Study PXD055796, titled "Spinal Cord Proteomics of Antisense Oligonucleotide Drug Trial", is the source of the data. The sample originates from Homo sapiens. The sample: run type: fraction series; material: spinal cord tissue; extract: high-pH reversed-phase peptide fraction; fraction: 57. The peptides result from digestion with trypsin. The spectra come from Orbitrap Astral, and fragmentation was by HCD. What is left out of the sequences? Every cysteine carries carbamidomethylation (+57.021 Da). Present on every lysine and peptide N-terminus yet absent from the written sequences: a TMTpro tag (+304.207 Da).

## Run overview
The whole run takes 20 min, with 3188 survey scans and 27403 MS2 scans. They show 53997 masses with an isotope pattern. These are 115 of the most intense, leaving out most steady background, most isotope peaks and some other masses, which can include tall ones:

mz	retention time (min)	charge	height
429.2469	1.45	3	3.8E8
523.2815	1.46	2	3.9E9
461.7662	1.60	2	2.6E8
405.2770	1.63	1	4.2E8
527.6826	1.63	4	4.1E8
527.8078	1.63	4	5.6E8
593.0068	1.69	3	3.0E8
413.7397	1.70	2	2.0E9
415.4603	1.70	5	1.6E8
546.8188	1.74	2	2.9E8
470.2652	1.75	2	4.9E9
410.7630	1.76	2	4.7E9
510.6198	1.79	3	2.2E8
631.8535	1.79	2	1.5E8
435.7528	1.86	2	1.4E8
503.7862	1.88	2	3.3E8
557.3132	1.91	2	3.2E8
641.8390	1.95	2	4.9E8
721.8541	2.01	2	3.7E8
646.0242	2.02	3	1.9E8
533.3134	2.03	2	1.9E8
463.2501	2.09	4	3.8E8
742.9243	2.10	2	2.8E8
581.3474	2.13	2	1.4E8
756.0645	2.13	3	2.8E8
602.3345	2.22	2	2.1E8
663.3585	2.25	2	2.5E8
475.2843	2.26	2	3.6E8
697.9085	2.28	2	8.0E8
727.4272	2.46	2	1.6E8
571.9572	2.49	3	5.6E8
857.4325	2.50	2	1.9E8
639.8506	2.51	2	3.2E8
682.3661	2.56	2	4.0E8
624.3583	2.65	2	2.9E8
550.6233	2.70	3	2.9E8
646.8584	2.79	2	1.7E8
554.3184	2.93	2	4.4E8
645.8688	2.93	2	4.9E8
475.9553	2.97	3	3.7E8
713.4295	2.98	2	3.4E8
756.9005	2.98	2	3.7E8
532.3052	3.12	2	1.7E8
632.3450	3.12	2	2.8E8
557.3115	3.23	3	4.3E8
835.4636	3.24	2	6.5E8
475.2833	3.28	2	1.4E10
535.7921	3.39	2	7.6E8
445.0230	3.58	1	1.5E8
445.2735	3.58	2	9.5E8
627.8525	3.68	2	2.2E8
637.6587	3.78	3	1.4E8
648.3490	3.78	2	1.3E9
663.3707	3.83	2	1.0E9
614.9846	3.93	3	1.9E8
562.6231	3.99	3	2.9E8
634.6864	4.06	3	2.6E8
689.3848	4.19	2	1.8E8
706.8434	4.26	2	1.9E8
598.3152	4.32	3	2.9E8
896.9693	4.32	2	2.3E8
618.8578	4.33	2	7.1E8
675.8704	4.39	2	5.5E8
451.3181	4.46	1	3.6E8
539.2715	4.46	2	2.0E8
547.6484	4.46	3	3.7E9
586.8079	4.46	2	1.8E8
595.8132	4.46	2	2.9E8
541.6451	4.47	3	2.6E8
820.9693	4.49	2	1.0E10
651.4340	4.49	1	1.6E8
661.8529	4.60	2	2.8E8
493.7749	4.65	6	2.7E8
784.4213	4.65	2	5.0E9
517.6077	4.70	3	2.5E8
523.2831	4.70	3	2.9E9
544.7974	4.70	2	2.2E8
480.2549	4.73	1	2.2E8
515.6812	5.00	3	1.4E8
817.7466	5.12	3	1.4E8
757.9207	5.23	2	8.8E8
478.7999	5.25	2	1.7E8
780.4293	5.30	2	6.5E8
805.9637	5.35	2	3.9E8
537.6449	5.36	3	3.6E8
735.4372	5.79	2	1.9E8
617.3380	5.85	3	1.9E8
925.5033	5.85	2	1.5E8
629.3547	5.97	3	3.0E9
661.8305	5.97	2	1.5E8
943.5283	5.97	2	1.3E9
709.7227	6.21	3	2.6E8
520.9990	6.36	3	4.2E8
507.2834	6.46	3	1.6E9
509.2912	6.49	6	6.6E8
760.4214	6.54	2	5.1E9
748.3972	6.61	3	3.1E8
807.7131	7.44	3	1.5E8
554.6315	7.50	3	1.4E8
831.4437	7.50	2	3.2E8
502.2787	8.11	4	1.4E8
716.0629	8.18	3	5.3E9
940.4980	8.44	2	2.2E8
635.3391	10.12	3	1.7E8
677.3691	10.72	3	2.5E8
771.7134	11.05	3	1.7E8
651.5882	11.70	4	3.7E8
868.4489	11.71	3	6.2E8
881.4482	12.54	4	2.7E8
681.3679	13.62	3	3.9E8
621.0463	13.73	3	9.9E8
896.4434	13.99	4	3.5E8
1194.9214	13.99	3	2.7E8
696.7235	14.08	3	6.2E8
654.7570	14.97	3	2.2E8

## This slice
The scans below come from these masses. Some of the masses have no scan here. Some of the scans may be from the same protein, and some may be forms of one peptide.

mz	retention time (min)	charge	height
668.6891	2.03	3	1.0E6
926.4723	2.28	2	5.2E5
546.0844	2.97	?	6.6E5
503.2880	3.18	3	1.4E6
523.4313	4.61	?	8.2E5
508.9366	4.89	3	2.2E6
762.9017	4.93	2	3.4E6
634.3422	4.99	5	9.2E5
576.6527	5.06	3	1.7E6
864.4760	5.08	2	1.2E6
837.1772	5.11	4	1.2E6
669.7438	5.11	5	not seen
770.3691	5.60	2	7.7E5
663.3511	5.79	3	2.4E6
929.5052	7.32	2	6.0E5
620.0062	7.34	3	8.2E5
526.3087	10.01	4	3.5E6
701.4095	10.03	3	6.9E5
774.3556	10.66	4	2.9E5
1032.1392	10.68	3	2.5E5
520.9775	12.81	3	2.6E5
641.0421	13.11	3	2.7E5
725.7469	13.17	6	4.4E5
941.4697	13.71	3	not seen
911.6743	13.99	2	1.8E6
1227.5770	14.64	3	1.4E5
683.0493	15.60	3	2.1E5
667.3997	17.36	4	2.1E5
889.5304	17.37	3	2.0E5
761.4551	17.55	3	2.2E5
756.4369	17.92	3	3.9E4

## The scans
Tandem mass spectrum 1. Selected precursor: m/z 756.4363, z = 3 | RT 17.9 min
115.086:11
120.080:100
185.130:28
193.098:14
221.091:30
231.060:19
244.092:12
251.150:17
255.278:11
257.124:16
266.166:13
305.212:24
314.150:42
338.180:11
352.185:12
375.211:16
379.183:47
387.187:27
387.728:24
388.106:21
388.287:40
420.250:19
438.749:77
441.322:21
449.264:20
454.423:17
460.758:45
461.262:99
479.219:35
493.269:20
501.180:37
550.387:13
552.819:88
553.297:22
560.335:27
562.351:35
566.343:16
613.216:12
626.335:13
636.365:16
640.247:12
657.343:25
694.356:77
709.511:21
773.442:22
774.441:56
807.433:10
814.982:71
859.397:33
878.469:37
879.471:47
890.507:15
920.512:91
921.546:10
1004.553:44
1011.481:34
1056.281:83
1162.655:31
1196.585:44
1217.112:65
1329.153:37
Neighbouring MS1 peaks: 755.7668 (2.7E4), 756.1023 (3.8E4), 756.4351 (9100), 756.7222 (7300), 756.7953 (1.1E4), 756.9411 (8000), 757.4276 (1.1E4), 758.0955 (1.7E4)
Leading candidate: SGLPNFLAVALALGELGYR isolated at M+2
Match confidence: 0.90
Competing matches: none in contention
Protein: Nicotinate phosphoribosyltransferase (NAPRT, Q6XQN6)
Ion assignments:
y2 338.180
y6 694.356
y7 807.433
y8 878.469
b2 449.264
b3 562.351
b5 773.442
b6 920.512
immonium F 120.080
intact tag 305.212
b5 isotope 774.441
y8 isotope 879.471

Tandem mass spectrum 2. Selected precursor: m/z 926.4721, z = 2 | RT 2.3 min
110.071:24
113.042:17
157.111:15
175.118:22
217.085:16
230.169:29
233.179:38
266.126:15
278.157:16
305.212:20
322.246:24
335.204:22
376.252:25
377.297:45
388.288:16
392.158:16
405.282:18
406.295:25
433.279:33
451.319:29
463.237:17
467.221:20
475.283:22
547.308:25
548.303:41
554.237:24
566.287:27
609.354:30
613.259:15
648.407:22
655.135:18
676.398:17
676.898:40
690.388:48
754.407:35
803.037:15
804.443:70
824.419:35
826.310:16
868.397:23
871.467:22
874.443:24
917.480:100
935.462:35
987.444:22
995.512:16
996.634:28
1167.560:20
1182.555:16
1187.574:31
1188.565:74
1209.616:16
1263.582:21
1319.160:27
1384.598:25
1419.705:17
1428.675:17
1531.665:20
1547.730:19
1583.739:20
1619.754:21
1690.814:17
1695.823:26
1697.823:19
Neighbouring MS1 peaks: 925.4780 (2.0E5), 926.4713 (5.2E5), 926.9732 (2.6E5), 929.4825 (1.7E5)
Leading candidate: QDVCQSYSEK
Match confidence: 0.90
Competing matches: none in contention
Protein: RNA polymerase II-associated protein 3 (RPAP3, Q9H6T3)
Ion assignments:
y1 451.319
y5 917.480
b1 433.279
b2 548.303
b5 935.462
y7-H2O 1187.574
y7-NH3 1188.565
b7-H2O 1167.560
b9-NH3 1384.598
a1 405.282

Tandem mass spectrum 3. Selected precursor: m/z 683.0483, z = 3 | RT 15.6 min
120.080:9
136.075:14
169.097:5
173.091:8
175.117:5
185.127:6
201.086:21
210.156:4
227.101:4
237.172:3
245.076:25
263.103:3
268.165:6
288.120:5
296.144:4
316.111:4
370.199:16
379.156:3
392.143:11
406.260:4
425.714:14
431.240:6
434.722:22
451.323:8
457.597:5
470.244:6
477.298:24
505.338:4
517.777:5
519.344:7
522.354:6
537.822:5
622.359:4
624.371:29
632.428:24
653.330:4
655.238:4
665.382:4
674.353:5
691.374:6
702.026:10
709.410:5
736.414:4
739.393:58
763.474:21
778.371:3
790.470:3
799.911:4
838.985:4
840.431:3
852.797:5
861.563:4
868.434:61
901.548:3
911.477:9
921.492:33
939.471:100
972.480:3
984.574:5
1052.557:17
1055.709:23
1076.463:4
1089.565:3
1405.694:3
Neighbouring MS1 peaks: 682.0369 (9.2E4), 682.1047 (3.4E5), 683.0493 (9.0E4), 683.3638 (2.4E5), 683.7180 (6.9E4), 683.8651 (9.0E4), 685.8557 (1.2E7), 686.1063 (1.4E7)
Leading candidate: TLLMYTVPAVQGFFR
Match confidence: 0.90
Competing matches: none in contention
Protein: Serine/threonine-protein kinase mTOR (MTOR, P42345)
Ion assignments:
y1 175.117
y8 921.492
b1 406.260
b2 519.344
b3 632.428
b4 763.474
immonium F 120.080
immonium Y 136.075

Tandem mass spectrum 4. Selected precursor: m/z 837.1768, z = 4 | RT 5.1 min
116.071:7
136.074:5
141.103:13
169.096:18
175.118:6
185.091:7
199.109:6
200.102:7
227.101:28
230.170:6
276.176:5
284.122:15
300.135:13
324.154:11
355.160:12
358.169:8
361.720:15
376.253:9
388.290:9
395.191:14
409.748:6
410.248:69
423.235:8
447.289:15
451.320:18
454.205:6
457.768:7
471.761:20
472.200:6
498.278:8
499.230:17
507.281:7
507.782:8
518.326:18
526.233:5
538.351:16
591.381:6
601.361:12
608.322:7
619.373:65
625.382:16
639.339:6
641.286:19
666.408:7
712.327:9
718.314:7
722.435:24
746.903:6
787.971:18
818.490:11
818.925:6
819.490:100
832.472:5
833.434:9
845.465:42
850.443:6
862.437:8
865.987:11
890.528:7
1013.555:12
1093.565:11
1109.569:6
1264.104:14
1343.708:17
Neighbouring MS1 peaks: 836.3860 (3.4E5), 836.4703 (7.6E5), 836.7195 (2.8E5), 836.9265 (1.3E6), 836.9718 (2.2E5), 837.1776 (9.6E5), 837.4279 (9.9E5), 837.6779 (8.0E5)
Leading candidate: AAATPEPAMAQPDSTAPEGATGQAPPSSK isolated at M+1
Match confidence: 0.90
Competing matches: none in contention
Protein: CaM kinase-like vesicle-associated protein (CAMKV, Q8NCB2)
Ion assignments:
y1 451.320
y2 538.351
y3 625.382
y4 722.435
y4++ 361.720
y5 819.490
y5++ 410.248
y6 890.528
b1 376.253
b2 447.289
b3 518.326
b4 619.373
b6 845.465
b8 1013.555
b11 1343.708
b4-H2O 601.361
a4 591.381
internal-PA-CO 141.103
internal-PA 169.096
internal-PS 185.091
internal-TP 199.109
internal-AQ 200.102
internal-PE 227.101
internal-PEG 284.122
internal-PAM 300.135
internal-PEP 324.154
internal-APEG 355.160
internal-ATGQ 358.169
internal-PEPA 395.191
internal-PDSTA 472.200
internal-PAMAQ 499.230
internal-PEPAM 526.233

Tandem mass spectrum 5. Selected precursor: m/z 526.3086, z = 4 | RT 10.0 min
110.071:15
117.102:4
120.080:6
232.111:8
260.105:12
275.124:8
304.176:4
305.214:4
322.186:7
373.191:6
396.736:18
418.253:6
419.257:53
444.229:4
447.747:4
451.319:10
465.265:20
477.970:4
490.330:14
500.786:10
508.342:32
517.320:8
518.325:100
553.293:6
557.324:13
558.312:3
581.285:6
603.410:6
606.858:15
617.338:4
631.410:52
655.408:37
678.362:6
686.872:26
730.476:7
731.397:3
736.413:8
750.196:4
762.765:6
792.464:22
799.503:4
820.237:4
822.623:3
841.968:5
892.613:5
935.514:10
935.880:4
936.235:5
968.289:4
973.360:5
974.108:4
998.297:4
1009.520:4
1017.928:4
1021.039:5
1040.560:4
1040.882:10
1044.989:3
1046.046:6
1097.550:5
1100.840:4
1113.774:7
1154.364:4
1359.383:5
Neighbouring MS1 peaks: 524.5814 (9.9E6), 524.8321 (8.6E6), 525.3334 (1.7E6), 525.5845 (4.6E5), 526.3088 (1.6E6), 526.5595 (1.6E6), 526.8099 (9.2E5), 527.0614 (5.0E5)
Leading candidate: NVLVCVLAHHFGK
Match confidence: 0.99
Competing matches: none in contention
Protein: Hemoglobin subunit beta (HBB, P68871) (or a close relative)
Ion assignments:
y1 451.319
y2 508.342
y3 655.408
y4 792.464
y4++ 396.736
y5++ 465.265
y6++ 500.786
y7++ 557.324
y8++ 606.858
y9++ 686.872
y10++ 736.413
b1 419.257
b2 518.325
b3 631.410
b4 730.476
y9-NH3++ 678.362
a2 490.330
a3 603.410
internal-VC-CO 232.111
internal-VC 260.105
internal-HH 275.124
internal-LAH 322.186
internal-LVC 373.191
internal-CVLA 444.229
immonium H 110.071
immonium F 120.080
intact tag 305.214

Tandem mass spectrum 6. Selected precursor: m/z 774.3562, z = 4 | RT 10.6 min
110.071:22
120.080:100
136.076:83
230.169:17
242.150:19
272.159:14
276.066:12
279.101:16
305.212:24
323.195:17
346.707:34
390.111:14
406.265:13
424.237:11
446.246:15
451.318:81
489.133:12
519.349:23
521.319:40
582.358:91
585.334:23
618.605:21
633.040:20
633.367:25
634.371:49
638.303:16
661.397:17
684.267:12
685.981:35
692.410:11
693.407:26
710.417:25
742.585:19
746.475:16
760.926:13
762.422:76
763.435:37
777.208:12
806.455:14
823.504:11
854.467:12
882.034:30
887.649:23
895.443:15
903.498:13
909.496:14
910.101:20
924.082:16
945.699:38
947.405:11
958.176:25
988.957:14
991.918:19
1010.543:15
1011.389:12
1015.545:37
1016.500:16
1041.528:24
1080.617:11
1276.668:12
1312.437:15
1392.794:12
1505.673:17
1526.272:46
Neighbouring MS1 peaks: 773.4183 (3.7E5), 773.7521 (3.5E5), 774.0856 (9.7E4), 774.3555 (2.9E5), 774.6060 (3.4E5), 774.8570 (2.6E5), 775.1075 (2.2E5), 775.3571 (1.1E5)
Leading candidate: TIDQFEYDGCDNCDAYLQMK
Match confidence: 0.99
Competing matches: none in contention
Protein: Transcription elongation factor SPT4 (SUPT4H1, P63272)
Ion assignments:
y1 451.318
y2 582.358
y3 710.417
y4 823.504
y13++ 947.405
b2 519.349
b3 634.371
b4 762.422
b5 909.496
y3-H2O 692.410
immonium F 120.080
immonium Y 136.076
intact tag 305.212

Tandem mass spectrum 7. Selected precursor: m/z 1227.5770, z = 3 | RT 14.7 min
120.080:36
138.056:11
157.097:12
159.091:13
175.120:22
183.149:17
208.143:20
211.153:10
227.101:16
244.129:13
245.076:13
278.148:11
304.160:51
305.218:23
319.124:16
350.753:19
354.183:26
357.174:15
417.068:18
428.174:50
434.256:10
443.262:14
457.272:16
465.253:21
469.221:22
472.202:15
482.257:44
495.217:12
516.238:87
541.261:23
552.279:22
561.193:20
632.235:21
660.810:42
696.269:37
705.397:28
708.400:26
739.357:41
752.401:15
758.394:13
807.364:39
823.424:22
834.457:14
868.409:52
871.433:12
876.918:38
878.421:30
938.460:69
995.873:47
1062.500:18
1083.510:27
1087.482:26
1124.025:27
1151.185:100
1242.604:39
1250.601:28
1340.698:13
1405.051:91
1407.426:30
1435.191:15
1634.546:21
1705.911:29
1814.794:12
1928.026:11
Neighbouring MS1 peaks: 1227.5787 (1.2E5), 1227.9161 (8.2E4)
Leading candidate: CSALSDPSQDLQFIVAGDECVYLYQPDER isolated at M+1
Match confidence: 0.90
Competing matches: none in contention
Protein: Vacuolar protein sorting-associated protein 11 homolog (VPS11, Q9H270)
Ion assignments:
y1 175.120
y2 304.160
y4 516.238
y6 807.364
y8 1083.510
b1 465.253
b2 552.279
b5 823.424
b6 938.460
b9 1250.601
internal-PSQDL 541.261
immonium F 120.080

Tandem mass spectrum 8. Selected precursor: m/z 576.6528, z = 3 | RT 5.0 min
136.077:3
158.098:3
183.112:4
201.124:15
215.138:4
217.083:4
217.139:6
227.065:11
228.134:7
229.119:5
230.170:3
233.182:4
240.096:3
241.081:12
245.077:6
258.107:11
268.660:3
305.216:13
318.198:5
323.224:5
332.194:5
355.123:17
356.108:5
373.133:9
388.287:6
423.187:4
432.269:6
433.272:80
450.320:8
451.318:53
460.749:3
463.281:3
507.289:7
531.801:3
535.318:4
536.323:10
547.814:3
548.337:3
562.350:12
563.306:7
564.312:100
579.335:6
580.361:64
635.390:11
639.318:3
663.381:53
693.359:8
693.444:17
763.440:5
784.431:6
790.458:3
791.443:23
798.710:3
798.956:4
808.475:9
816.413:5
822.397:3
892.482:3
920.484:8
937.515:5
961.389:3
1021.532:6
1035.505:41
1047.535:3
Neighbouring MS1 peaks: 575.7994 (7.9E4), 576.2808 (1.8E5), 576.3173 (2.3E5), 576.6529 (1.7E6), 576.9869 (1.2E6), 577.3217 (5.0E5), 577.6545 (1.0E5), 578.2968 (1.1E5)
Leading candidate: QMVQEDLEK
Match confidence: 0.99
Competing matches: none in contention
Protein: Moesin (MSN, P26038)
Ion assignments:
y1 451.318
y2 580.361
y3 693.444
y4 808.475
y5 937.515
b1 433.272
b2 564.312
b3 663.381
b4 791.443
b5 920.484
b6 1035.505
y2-H2O 562.350
y4-H2O 790.458
y5-NH3++ 460.749
a2 536.323
a3 635.390
a4 763.440
a5 892.482
internal-DL-CO 201.124
internal-ED-CO 217.083
internal-ED-H2O 227.065
internal-VQ 228.134
internal-DL 229.119
internal-QE-H2O 240.096
internal-ED 245.077
internal-QE 258.107
internal-QED-H2O 355.123
internal-QED 373.133
intact tag 305.216

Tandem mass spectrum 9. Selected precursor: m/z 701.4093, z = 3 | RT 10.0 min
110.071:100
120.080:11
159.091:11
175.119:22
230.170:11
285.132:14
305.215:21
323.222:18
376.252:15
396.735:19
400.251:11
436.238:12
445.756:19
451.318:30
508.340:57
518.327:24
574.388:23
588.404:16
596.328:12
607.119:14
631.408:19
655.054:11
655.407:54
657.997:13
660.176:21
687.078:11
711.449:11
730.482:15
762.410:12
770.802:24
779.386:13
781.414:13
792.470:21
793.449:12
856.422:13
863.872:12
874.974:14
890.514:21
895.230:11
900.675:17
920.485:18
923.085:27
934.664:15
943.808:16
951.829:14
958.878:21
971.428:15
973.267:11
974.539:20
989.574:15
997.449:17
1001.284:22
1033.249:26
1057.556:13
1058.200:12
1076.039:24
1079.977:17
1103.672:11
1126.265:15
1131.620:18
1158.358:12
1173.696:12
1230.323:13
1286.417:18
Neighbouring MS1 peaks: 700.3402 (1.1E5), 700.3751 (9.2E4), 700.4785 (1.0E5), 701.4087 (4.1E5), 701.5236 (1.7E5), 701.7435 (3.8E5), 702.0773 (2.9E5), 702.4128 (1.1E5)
Same neutral mass as scan 5, in a different charge state and at about the same time. The peaks in common include that scan's b2, b3, b4, y1, y2, y3, y4 and y4++.
Leading candidate: NVLVCVLAHHFGK
Match confidence: 0.99
Competing matches: none in contention
Protein: Hemoglobin subunit beta (HBB, P68871) (or a close relative)
Ion assignments:
y1 451.318
y2 508.340
y3 655.407
y4 792.470
y4++ 396.735
b2 518.327
b3 631.408
b4 730.482
b5 890.514
b6 989.574
b8 1173.696
immonium H 110.071
immonium F 120.080
intact tag 305.215

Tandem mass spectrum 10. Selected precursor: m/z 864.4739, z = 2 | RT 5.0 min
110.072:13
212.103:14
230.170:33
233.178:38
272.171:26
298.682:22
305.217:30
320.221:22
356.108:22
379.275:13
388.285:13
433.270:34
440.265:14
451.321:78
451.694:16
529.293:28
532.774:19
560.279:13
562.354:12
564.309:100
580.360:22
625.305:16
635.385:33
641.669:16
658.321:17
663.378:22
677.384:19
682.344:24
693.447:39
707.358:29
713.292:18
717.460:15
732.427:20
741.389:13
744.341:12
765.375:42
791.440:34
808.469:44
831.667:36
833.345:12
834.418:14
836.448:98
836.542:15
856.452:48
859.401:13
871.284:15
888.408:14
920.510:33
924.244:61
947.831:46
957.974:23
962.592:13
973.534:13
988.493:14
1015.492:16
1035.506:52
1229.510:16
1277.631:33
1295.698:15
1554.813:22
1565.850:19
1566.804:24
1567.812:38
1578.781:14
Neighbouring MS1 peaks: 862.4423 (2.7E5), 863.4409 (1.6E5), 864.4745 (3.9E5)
The same neutral mass as scan 8, at another charge and at about the same time. Shared peaks include that scan's b2, b3, b4, b6, y1, y2, y3 and y4.
Leading candidate: QMVQEDLEK
Match confidence: 0.99
Competing matches: none in contention
Protein: Moesin (MSN, P26038)
Ion assignments:
y1 451.321
y2 580.360
y3 693.447
y4 808.469
b1 433.270
b2 564.309
b3 663.378
b4 791.440
b6 1035.506
b8 1277.631
y2-H2O 562.354
a3 635.385

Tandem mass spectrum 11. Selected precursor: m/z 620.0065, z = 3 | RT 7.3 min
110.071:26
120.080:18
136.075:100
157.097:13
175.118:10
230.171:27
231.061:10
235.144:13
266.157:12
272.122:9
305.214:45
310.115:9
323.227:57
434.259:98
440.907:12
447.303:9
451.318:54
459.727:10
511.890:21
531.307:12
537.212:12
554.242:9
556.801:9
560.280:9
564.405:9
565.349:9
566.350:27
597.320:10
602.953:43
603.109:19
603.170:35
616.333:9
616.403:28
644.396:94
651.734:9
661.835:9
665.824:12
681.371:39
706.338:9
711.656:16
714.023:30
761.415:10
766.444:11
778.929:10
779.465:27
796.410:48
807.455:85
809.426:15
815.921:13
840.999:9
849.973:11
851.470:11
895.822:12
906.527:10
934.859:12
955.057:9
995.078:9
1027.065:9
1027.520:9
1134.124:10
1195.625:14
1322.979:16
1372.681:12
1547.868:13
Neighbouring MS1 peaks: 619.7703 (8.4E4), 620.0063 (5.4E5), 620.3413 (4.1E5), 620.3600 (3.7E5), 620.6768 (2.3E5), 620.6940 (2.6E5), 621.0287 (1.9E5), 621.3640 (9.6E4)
Leading candidate: EPLYVGVDDDK
Match confidence: 0.99
Competing matches: none in contention
Protein: ATP-dependent RNA helicase DDX18 (DDX18, Q9NVP1)
Ion assignments:
y1 451.318
y2 566.350
y3 681.371
y4 796.410
b1 434.259
b2 531.307
b3 644.396
b4 807.455
b5 906.527
a3 616.403
a4 779.465
internal-VG 157.097
internal-DD 231.061
internal-GVD 272.122
immonium Y 136.075
intact tag 305.214

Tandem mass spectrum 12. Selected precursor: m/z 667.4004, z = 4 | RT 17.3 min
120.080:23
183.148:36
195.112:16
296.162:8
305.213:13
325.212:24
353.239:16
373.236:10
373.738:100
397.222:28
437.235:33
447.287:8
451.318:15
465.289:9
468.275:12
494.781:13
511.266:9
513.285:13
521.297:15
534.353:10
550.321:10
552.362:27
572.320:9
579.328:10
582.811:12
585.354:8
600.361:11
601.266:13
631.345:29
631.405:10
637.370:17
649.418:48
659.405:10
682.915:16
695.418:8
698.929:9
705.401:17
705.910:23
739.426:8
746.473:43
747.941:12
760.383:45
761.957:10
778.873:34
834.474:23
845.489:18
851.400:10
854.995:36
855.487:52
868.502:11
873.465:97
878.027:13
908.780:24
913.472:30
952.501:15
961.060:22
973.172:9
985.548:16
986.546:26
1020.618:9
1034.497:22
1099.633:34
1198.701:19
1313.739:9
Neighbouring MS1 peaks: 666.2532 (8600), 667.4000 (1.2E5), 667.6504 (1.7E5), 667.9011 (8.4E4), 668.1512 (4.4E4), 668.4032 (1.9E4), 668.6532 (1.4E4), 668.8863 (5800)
Leading candidate: YYELLLVNPIWLVPPTK
Match confidence: 0.99
Competing matches: none in contention
Protein: Chloride channel CLIC-like protein 1 (CLCC1, Q96S66)
Ion assignments:
y1 451.318
y2 552.362
y3 649.418
y3++ 325.212
y4 746.473
y4++ 373.738
b1 468.275
b2 631.345
b3 760.383
b4 873.465
b5 986.546
b6 1099.633
b7 1198.701
y2-H2O 534.353
y3-H2O 631.405
internal-PP 195.112
internal-PPT 296.162
internal-PIW 397.222
internal-NPIW 511.266
intact tag 305.213

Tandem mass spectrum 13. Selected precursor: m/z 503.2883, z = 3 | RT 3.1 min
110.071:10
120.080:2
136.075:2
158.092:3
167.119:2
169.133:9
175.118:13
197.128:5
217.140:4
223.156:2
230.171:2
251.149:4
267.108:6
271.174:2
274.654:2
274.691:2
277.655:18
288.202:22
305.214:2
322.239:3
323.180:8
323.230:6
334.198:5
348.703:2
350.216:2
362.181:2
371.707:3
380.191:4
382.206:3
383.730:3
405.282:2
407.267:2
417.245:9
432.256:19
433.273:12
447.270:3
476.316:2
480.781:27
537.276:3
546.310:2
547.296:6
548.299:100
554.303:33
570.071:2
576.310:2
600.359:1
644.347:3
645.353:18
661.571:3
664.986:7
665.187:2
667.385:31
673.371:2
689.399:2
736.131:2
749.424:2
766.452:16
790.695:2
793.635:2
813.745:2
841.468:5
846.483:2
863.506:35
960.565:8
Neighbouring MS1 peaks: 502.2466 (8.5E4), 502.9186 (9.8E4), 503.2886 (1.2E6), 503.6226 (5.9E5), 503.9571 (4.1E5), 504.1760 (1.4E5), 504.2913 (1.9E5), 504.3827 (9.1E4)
Leading candidate: QDPPVIHELR
Match confidence: 0.99
Competing matches: none in contention
Protein: DnaJ homolog subfamily B member 4 (DNAJB4, Q9UDY4)
Ion assignments:
y1 175.118
y2 288.202
y3 417.245
y4 554.303
y4++ 277.655
y5 667.385
y5++ 334.198
y6 766.452
y6++ 383.730
y7 863.506
y7++ 432.256
y8 960.565
y8++ 480.781
b1 433.273
b2 548.299
b3 645.353
b5 841.468
b7++ 546.310
y1-NH3 158.092
y2-NH3 271.174
y4-NH3 537.276
y6-NH3 749.424
y7-NH3 846.483
a1 405.282
internal-PV-CO 169.133
internal-PV 197.128
internal-IH-CO 223.156
internal-IH 251.149
internal-HE 267.108
internal-VIH 350.216
internal-IHE-H2O 362.181
internal-IHE 380.191
internal-PPVI 407.267
internal-PVIH 447.270
internal-PVIHE 576.310
internal-PVIHEL 689.399
immonium H 110.071
intact tag 305.214

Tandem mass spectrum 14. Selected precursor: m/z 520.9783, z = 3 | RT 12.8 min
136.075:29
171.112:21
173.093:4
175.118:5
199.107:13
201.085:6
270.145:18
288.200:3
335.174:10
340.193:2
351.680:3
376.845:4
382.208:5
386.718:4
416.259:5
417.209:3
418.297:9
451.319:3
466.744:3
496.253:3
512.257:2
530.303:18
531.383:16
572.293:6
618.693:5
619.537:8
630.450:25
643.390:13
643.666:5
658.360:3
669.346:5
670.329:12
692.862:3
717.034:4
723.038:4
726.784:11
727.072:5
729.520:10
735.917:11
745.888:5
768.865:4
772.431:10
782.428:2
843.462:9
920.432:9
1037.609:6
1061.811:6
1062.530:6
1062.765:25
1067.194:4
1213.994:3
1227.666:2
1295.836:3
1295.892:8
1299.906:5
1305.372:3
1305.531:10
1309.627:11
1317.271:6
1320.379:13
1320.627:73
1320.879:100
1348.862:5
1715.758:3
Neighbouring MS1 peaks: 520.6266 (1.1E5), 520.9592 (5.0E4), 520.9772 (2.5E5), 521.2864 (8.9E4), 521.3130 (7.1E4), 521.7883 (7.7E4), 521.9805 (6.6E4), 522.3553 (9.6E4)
Leading candidate: LLVVYPWT[-18.0106]QR
Match confidence: 0.85
Competing matches: none in contention
Protein: Hemoglobin subunit beta (HBB, P68871) (or a close relative)
Ion assignments:
y1 175.118
y4 572.293
y5 669.346
y5++ 335.174
b1 418.297
b2 531.383
b3 630.450
b4 729.520
immonium Y 136.075

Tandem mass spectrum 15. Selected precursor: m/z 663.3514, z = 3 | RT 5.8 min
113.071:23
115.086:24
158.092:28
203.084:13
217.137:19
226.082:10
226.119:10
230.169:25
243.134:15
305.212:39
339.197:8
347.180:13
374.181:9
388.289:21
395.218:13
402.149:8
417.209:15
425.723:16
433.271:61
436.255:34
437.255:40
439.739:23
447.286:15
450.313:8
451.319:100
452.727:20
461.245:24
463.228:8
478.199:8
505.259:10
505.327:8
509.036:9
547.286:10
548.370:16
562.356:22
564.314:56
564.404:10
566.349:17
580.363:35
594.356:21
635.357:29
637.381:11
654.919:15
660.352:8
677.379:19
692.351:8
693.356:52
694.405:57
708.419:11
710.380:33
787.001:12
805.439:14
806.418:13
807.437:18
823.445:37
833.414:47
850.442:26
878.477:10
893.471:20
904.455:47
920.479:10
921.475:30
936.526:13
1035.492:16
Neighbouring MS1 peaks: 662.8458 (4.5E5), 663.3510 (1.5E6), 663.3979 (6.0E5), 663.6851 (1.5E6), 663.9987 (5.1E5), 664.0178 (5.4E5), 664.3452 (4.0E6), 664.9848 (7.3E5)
Leading candidate: QMER[+0.9840]AMLENEK
Match confidence: 0.90
Competing matches: none in contention
Protein: Moesin (MSN, P26038)
Ion assignments:
y1 451.319
y2 580.363
y3 694.405
y4 823.445
y5 936.526
b1 433.271
b2 564.314
b3 693.356
b4 850.442
b4++ 425.723
b5 921.475
b5++ 461.245
y2-H2O 562.356
y3-NH3 677.379
y3-NH3++ 339.197
y4-H2O 805.439
y4-NH3 806.418
b2-NH3 547.286
b4-NH3 833.414
b4-NH3++ 417.209
b5-NH3 904.455
b5-NH3++ 452.727
b6-NH3 1035.492
internal-AM 203.084
internal-LE 243.134
intact tag 305.212

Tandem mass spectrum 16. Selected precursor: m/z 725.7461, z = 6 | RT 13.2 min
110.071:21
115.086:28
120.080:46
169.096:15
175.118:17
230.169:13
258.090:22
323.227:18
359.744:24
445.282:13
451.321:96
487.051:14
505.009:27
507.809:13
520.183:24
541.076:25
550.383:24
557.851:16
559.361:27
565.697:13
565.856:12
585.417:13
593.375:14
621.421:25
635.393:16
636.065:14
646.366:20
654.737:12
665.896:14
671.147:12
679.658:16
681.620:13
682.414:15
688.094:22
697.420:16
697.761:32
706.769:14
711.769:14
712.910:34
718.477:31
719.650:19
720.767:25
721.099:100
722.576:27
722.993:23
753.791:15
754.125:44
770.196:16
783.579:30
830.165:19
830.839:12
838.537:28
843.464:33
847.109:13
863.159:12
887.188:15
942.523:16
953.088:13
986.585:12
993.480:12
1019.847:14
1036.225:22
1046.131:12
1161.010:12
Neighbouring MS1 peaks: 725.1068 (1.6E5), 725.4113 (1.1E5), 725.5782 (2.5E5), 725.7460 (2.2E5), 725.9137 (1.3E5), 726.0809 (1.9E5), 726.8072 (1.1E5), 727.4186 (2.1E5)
Leading candidate: KKPFVYTQGQ[+0.9840]AVLNRAFFPCFDTPAVK isolated at M+2
Match confidence: 0.40
Competing matches: KKPFVYTQGQAVLN[+0.9840]RAFFPCFDTPAVK isolated at M+2 0.35; KKPFVYTQ[+0.9840]GQAVLNRAFFPCFDTPAVK isolated at M+2 0.05
Protein: Aminopeptidase B (RNPEP, Q9H4A4), if the peptide is right
Ion assignments (best match):
y1 451.321
y2 550.383
y3 621.421
y4 718.477
y4++ 359.744
b2++ 585.417
b5+++ 505.009
b6++ 838.537
b6+++ 559.361
b8++ 953.088
b9+++ 654.737
b10++ 1046.131
b10+++ 697.761
b14+++ 830.165
prec-NH3^6 722.576
internal-PCFD 520.183
immonium F 120.080

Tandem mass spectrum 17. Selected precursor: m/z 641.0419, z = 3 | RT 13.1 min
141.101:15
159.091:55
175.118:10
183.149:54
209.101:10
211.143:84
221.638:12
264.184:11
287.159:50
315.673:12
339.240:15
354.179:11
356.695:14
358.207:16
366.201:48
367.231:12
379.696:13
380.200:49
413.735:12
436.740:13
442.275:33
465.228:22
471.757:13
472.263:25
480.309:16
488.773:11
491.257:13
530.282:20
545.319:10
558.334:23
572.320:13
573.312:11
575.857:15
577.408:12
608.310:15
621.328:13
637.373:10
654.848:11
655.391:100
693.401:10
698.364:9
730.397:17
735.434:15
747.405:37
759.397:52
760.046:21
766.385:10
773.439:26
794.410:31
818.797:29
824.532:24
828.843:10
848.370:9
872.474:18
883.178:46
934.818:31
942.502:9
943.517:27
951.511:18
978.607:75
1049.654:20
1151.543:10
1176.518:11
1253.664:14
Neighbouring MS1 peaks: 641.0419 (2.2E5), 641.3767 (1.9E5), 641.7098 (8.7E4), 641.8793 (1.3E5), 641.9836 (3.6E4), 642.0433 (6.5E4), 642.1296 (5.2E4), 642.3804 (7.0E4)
Leading candidate: HMWLAPILPGLVNR
Match confidence: 0.99
Competing matches: none in contention
Protein: Katanin-interacting protein (KATNIP, O60303)
Ion assignments:
y1 175.118
y5 558.334
y6 655.391
y9 978.607
y10 1049.654
b1 442.275
b1++ 221.638
b2 573.312
b2++ 287.159
b3 759.397
b3++ 380.200
b4 872.474
b4++ 436.740
b5 943.517
b5++ 472.263
a2 545.319
internal-PGLV 367.231
immonium W 159.091

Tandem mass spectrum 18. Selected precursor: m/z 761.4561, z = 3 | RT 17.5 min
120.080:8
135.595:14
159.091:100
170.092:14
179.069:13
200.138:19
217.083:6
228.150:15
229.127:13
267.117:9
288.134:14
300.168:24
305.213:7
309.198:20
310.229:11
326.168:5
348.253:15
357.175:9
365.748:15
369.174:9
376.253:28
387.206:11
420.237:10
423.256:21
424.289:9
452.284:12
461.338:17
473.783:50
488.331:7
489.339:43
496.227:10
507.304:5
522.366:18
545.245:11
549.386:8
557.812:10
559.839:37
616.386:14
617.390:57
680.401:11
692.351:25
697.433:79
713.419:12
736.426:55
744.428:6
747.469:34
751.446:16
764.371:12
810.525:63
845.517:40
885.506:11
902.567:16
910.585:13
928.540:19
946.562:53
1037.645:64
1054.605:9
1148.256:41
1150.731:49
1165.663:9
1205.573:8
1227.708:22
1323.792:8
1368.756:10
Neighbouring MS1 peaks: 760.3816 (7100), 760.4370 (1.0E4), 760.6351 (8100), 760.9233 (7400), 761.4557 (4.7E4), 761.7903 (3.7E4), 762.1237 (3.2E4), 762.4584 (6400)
Leading candidate: AIQIDTWLQVIPQLIAR
Match confidence: 0.99
Competing matches: none in contention
Protein: Serine/threonine-protein kinase mTOR (MTOR, P42345)
Ion assignments:
y6 697.433
y7 810.525
y9 1037.645
y10 1150.731
b1 376.253
b2 489.339
b3 617.390
b5 845.517
b6 946.562
y2-NH3 229.127
y4-NH3++ 228.150
y6-NH3 680.401
b6-H2O 928.540
b8-H2O 1227.708
a1 348.253
a2 461.338
internal-DT 217.083
internal-TW 288.134
immonium W 159.091

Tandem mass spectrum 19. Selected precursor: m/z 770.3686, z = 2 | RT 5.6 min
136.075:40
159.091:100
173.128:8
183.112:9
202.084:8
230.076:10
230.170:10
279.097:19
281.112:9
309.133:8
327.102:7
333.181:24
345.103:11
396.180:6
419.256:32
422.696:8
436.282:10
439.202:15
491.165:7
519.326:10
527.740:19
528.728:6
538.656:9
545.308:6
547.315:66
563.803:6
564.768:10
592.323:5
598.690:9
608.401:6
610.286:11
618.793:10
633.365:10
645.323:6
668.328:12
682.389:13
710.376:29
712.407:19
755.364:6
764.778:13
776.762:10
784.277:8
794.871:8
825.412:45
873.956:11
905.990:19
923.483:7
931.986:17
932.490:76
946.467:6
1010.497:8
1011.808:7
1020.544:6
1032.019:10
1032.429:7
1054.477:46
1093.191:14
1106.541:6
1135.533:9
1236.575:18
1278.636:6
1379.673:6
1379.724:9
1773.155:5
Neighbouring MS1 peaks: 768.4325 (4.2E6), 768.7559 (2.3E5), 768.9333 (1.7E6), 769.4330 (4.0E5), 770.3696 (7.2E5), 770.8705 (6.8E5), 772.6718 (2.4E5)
Leading candidate: unidentified

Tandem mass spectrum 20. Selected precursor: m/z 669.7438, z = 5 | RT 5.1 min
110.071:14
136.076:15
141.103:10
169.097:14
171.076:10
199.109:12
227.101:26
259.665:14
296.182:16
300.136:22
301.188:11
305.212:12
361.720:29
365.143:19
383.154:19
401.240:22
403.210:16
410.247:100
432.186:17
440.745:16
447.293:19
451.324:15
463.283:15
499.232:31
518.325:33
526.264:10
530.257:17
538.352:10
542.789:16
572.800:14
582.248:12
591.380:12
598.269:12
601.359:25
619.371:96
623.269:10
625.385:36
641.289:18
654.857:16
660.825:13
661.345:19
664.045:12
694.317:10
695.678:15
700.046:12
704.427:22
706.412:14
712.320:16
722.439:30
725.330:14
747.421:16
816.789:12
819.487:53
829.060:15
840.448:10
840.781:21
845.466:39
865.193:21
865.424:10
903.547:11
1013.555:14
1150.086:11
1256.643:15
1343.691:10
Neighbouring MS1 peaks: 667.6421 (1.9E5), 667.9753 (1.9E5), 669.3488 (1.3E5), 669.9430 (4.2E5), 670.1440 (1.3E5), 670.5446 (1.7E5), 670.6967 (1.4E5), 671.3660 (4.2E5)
Leading candidate: AAATPEPAMAQPDSTAPEGATGQAPPSSK
Match confidence: 0.90
Competing matches: none in contention
Protein: CaM kinase-like vesicle-associated protein (CAMKV, Q8NCB2)
Ion assignments:
y1 451.324
y2 538.352
y3 625.385
y4 722.439
y4++ 361.720
y5 819.487
y5++ 410.247
b2 447.293
b3 518.325
b4 619.371
b6 845.466
b8 1013.555
b11 1343.691
y4-H2O 704.427
y5-H2O++ 401.240
b4-H2O 601.359
a4 591.380
internal-PA-CO 141.103
internal-PA 169.097
internal-TP 199.109
internal-PE 227.101
internal-PAM 300.136
internal-PAMAQ 499.232
intact tag 305.212

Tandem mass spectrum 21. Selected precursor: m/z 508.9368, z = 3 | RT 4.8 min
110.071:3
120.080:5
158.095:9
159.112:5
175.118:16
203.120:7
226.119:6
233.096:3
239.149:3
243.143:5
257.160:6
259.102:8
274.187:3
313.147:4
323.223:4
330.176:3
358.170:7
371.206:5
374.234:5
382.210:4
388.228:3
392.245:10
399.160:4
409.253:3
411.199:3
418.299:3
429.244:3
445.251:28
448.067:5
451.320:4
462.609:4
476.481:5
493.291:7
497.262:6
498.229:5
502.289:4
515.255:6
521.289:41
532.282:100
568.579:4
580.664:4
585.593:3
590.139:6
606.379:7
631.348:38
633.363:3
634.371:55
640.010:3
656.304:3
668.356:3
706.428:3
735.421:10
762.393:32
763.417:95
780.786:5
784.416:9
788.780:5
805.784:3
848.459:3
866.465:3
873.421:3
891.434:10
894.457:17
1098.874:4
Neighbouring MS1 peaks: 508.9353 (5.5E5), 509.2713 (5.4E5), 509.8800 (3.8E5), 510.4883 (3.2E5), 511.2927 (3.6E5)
Leading candidate: SELEMVSGNVR
Match confidence: 0.99
Competing matches: none in contention
Protein: Target of Myb1 membrane trafficking protein (TOM1, O60784)
Ion assignments:
y1 175.118
y2 274.187
y3 388.228
y4 445.251
y5 532.282
y6 631.348
y7 762.393
y8 891.434
b1 392.245
b2 521.289
b3 634.371
b4 763.417
b5 894.457
y1-NH3 158.095
y2-NH3 257.160
y3-NH3 371.206
y5-NH3 515.255
y8-H2O 873.421
a2 493.291
a3 606.379
a4 735.421
a5 866.465
internal-SGN 259.102
internal-VSGN 358.170

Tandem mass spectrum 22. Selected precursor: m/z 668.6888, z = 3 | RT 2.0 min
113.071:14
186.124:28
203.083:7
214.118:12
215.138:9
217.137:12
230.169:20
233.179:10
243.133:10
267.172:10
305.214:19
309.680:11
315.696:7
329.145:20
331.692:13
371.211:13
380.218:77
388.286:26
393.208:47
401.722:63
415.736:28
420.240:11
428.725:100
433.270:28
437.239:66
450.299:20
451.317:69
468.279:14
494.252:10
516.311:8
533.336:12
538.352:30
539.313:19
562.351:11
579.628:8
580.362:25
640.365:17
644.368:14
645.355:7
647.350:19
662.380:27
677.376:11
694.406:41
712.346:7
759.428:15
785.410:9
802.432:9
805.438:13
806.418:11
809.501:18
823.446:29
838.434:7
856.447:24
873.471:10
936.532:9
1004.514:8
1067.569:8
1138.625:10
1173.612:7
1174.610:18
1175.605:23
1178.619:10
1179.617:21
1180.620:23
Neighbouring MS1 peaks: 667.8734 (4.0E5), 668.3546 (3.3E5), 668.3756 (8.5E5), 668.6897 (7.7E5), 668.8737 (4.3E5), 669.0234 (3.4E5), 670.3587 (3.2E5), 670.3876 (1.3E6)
Leading candidate: QM[+15.9949]ERAMLENEK isolated at M+1
Match confidence: 0.90
Competing matches: QMERAM[+15.9949]LENEK isolated at M+1 0.10
The fragments leave the site open.
Protein: Moesin (MSN, P26038)
Ion assignments (best match):
y1 451.317
y2 580.362
y3 694.406
y4 823.446
y5 936.532
y6 1067.569
y7 1138.625
b1 433.270
b7 1180.620
b9++ 712.346
y2-H2O 562.351
y3-NH3 677.376
y4-H2O 805.438
y4-NH3 806.418
b2-CH4SO 516.311
b3-CH4SO 645.355
intact tag 305.214

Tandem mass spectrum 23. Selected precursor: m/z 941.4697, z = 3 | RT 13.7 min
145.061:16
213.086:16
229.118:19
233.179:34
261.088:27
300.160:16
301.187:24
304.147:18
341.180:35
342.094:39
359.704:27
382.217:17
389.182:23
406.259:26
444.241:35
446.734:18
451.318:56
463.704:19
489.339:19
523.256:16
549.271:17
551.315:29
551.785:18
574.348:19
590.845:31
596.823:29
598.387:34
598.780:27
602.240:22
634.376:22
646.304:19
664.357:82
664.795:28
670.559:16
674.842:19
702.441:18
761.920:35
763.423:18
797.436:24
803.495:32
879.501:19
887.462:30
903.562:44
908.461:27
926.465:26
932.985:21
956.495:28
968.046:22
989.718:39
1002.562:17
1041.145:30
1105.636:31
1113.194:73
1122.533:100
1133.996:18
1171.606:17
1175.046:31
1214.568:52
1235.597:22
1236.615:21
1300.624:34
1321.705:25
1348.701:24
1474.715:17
Leading candidate: TSGNVEDDLIIFPDDCEFK
Match confidence: 0.99
Competing matches: none in contention
Protein: Proteasomal ubiquitin receptor ADRM1 (ADRM1, Q16186)
Ion assignments:
y1 451.318
y2 598.387
y4 887.462
y4++ 444.241
y7 1214.568
y9 1474.715
y12++ 908.461
b1 406.259
b4 664.357
b5 763.423
b8 1122.533
b9 1235.597
b10 1348.701
y7-H2O++ 598.780

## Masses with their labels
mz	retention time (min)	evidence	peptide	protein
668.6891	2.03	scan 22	QM[+15.9949]ERAMLENEK isolated at M+1 (site uncertain)	MSN
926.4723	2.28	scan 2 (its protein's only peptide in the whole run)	QDVCQSYSEK	RPAP3 (rests on one peptide)
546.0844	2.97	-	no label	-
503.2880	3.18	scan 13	QDPPVIHELR	DNAJB4
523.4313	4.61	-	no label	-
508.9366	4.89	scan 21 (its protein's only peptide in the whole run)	SELEMVSGNVR	TOM1 (rests on one peptide)
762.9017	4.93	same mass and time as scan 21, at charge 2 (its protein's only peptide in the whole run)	SELEMVSGNVR	TOM1 (rests on one peptide)
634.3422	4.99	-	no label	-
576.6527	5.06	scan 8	QMVQEDLEK	MSN
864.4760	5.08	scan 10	QMVQEDLEK	MSN
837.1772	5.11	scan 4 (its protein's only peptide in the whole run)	AAATPEPAMAQPDSTAPEGATGQAPPSSK isolated at M+1	CAMKV (rests on one peptide)
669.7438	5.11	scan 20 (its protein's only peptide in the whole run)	AAATPEPAMAQPDSTAPEGATGQAPPSSK	CAMKV (rests on one peptide)
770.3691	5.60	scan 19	no label	-
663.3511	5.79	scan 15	QMER[+0.9840]AMLENEK	MSN
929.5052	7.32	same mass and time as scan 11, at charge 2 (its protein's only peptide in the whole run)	EPLYVGVDDDK	DDX18 (rests on one peptide)
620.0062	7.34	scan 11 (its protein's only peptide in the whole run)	EPLYVGVDDDK	DDX18 (rests on one peptide)
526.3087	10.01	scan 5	NVLVCVLAHHFGK	HBB (or a close relative)
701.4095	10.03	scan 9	NVLVCVLAHHFGK	HBB (or a close relative)
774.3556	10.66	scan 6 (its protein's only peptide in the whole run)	TIDQFEYDGCDNCDAYLQMK	SUPT4H1 (rests on one peptide)
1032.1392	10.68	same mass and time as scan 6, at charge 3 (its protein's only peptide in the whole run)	TIDQFEYDGCDNCDAYLQMK	SUPT4H1 (rests on one peptide)
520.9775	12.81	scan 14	LLVVYPWT[-18.0106]QR	HBB (or a close relative)
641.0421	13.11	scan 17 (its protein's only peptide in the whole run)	HMWLAPILPGLVNR	KATNIP (rests on one peptide)
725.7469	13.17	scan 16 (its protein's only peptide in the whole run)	KKPFVYTQGQ[+0.9840]AVLNRAFFPCFDTPAVK isolated at M+2 (only a guess)	RNPEP, if the peptide is right (rests on one peptide)
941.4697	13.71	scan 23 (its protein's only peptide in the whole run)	TSGNVEDDLIIFPDDCEFK	ADRM1 (rests on one peptide)
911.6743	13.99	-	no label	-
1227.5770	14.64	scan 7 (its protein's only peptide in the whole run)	CSALSDPSQDLQFIVAGDECVYLYQPDER isolated at M+1	VPS11 (rests on one peptide)
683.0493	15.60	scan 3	TLLMYTVPAVQGFFR	MTOR
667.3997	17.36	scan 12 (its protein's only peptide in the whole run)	YYELLLVNPIWLVPPTK	CLCC1 (rests on one peptide)
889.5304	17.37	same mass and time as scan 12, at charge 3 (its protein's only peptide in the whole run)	YYELLLVNPIWLVPPTK	CLCC1 (rests on one peptide)
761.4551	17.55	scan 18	AIQIDTWLQVIPQLIAR	MTOR
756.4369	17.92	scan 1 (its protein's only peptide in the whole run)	SGLPNFLAVALALGELGYR isolated at M+2	NAPRT (rests on one peptide)

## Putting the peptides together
- Scans 3 and 18: 2 peptides of Serine/threonine-protein kinase mTOR (MTOR, P42345). These scans cover residues 1876-1890 and 1929-1945 of its 2549 residues.
- Scans 5, 9 and 14: 2 peptides of Hemoglobin subunit beta (HBB, P68871). These scans cover residues 32-41 and 109-121 of its 147 residues. 1 of the peptides could also come from a close relative.
- Scans 8, 10, 15 and 22: 2 peptides of Moesin (MSN, P26038). These scans cover residues 317-327 and 450-458 of its 577 residues.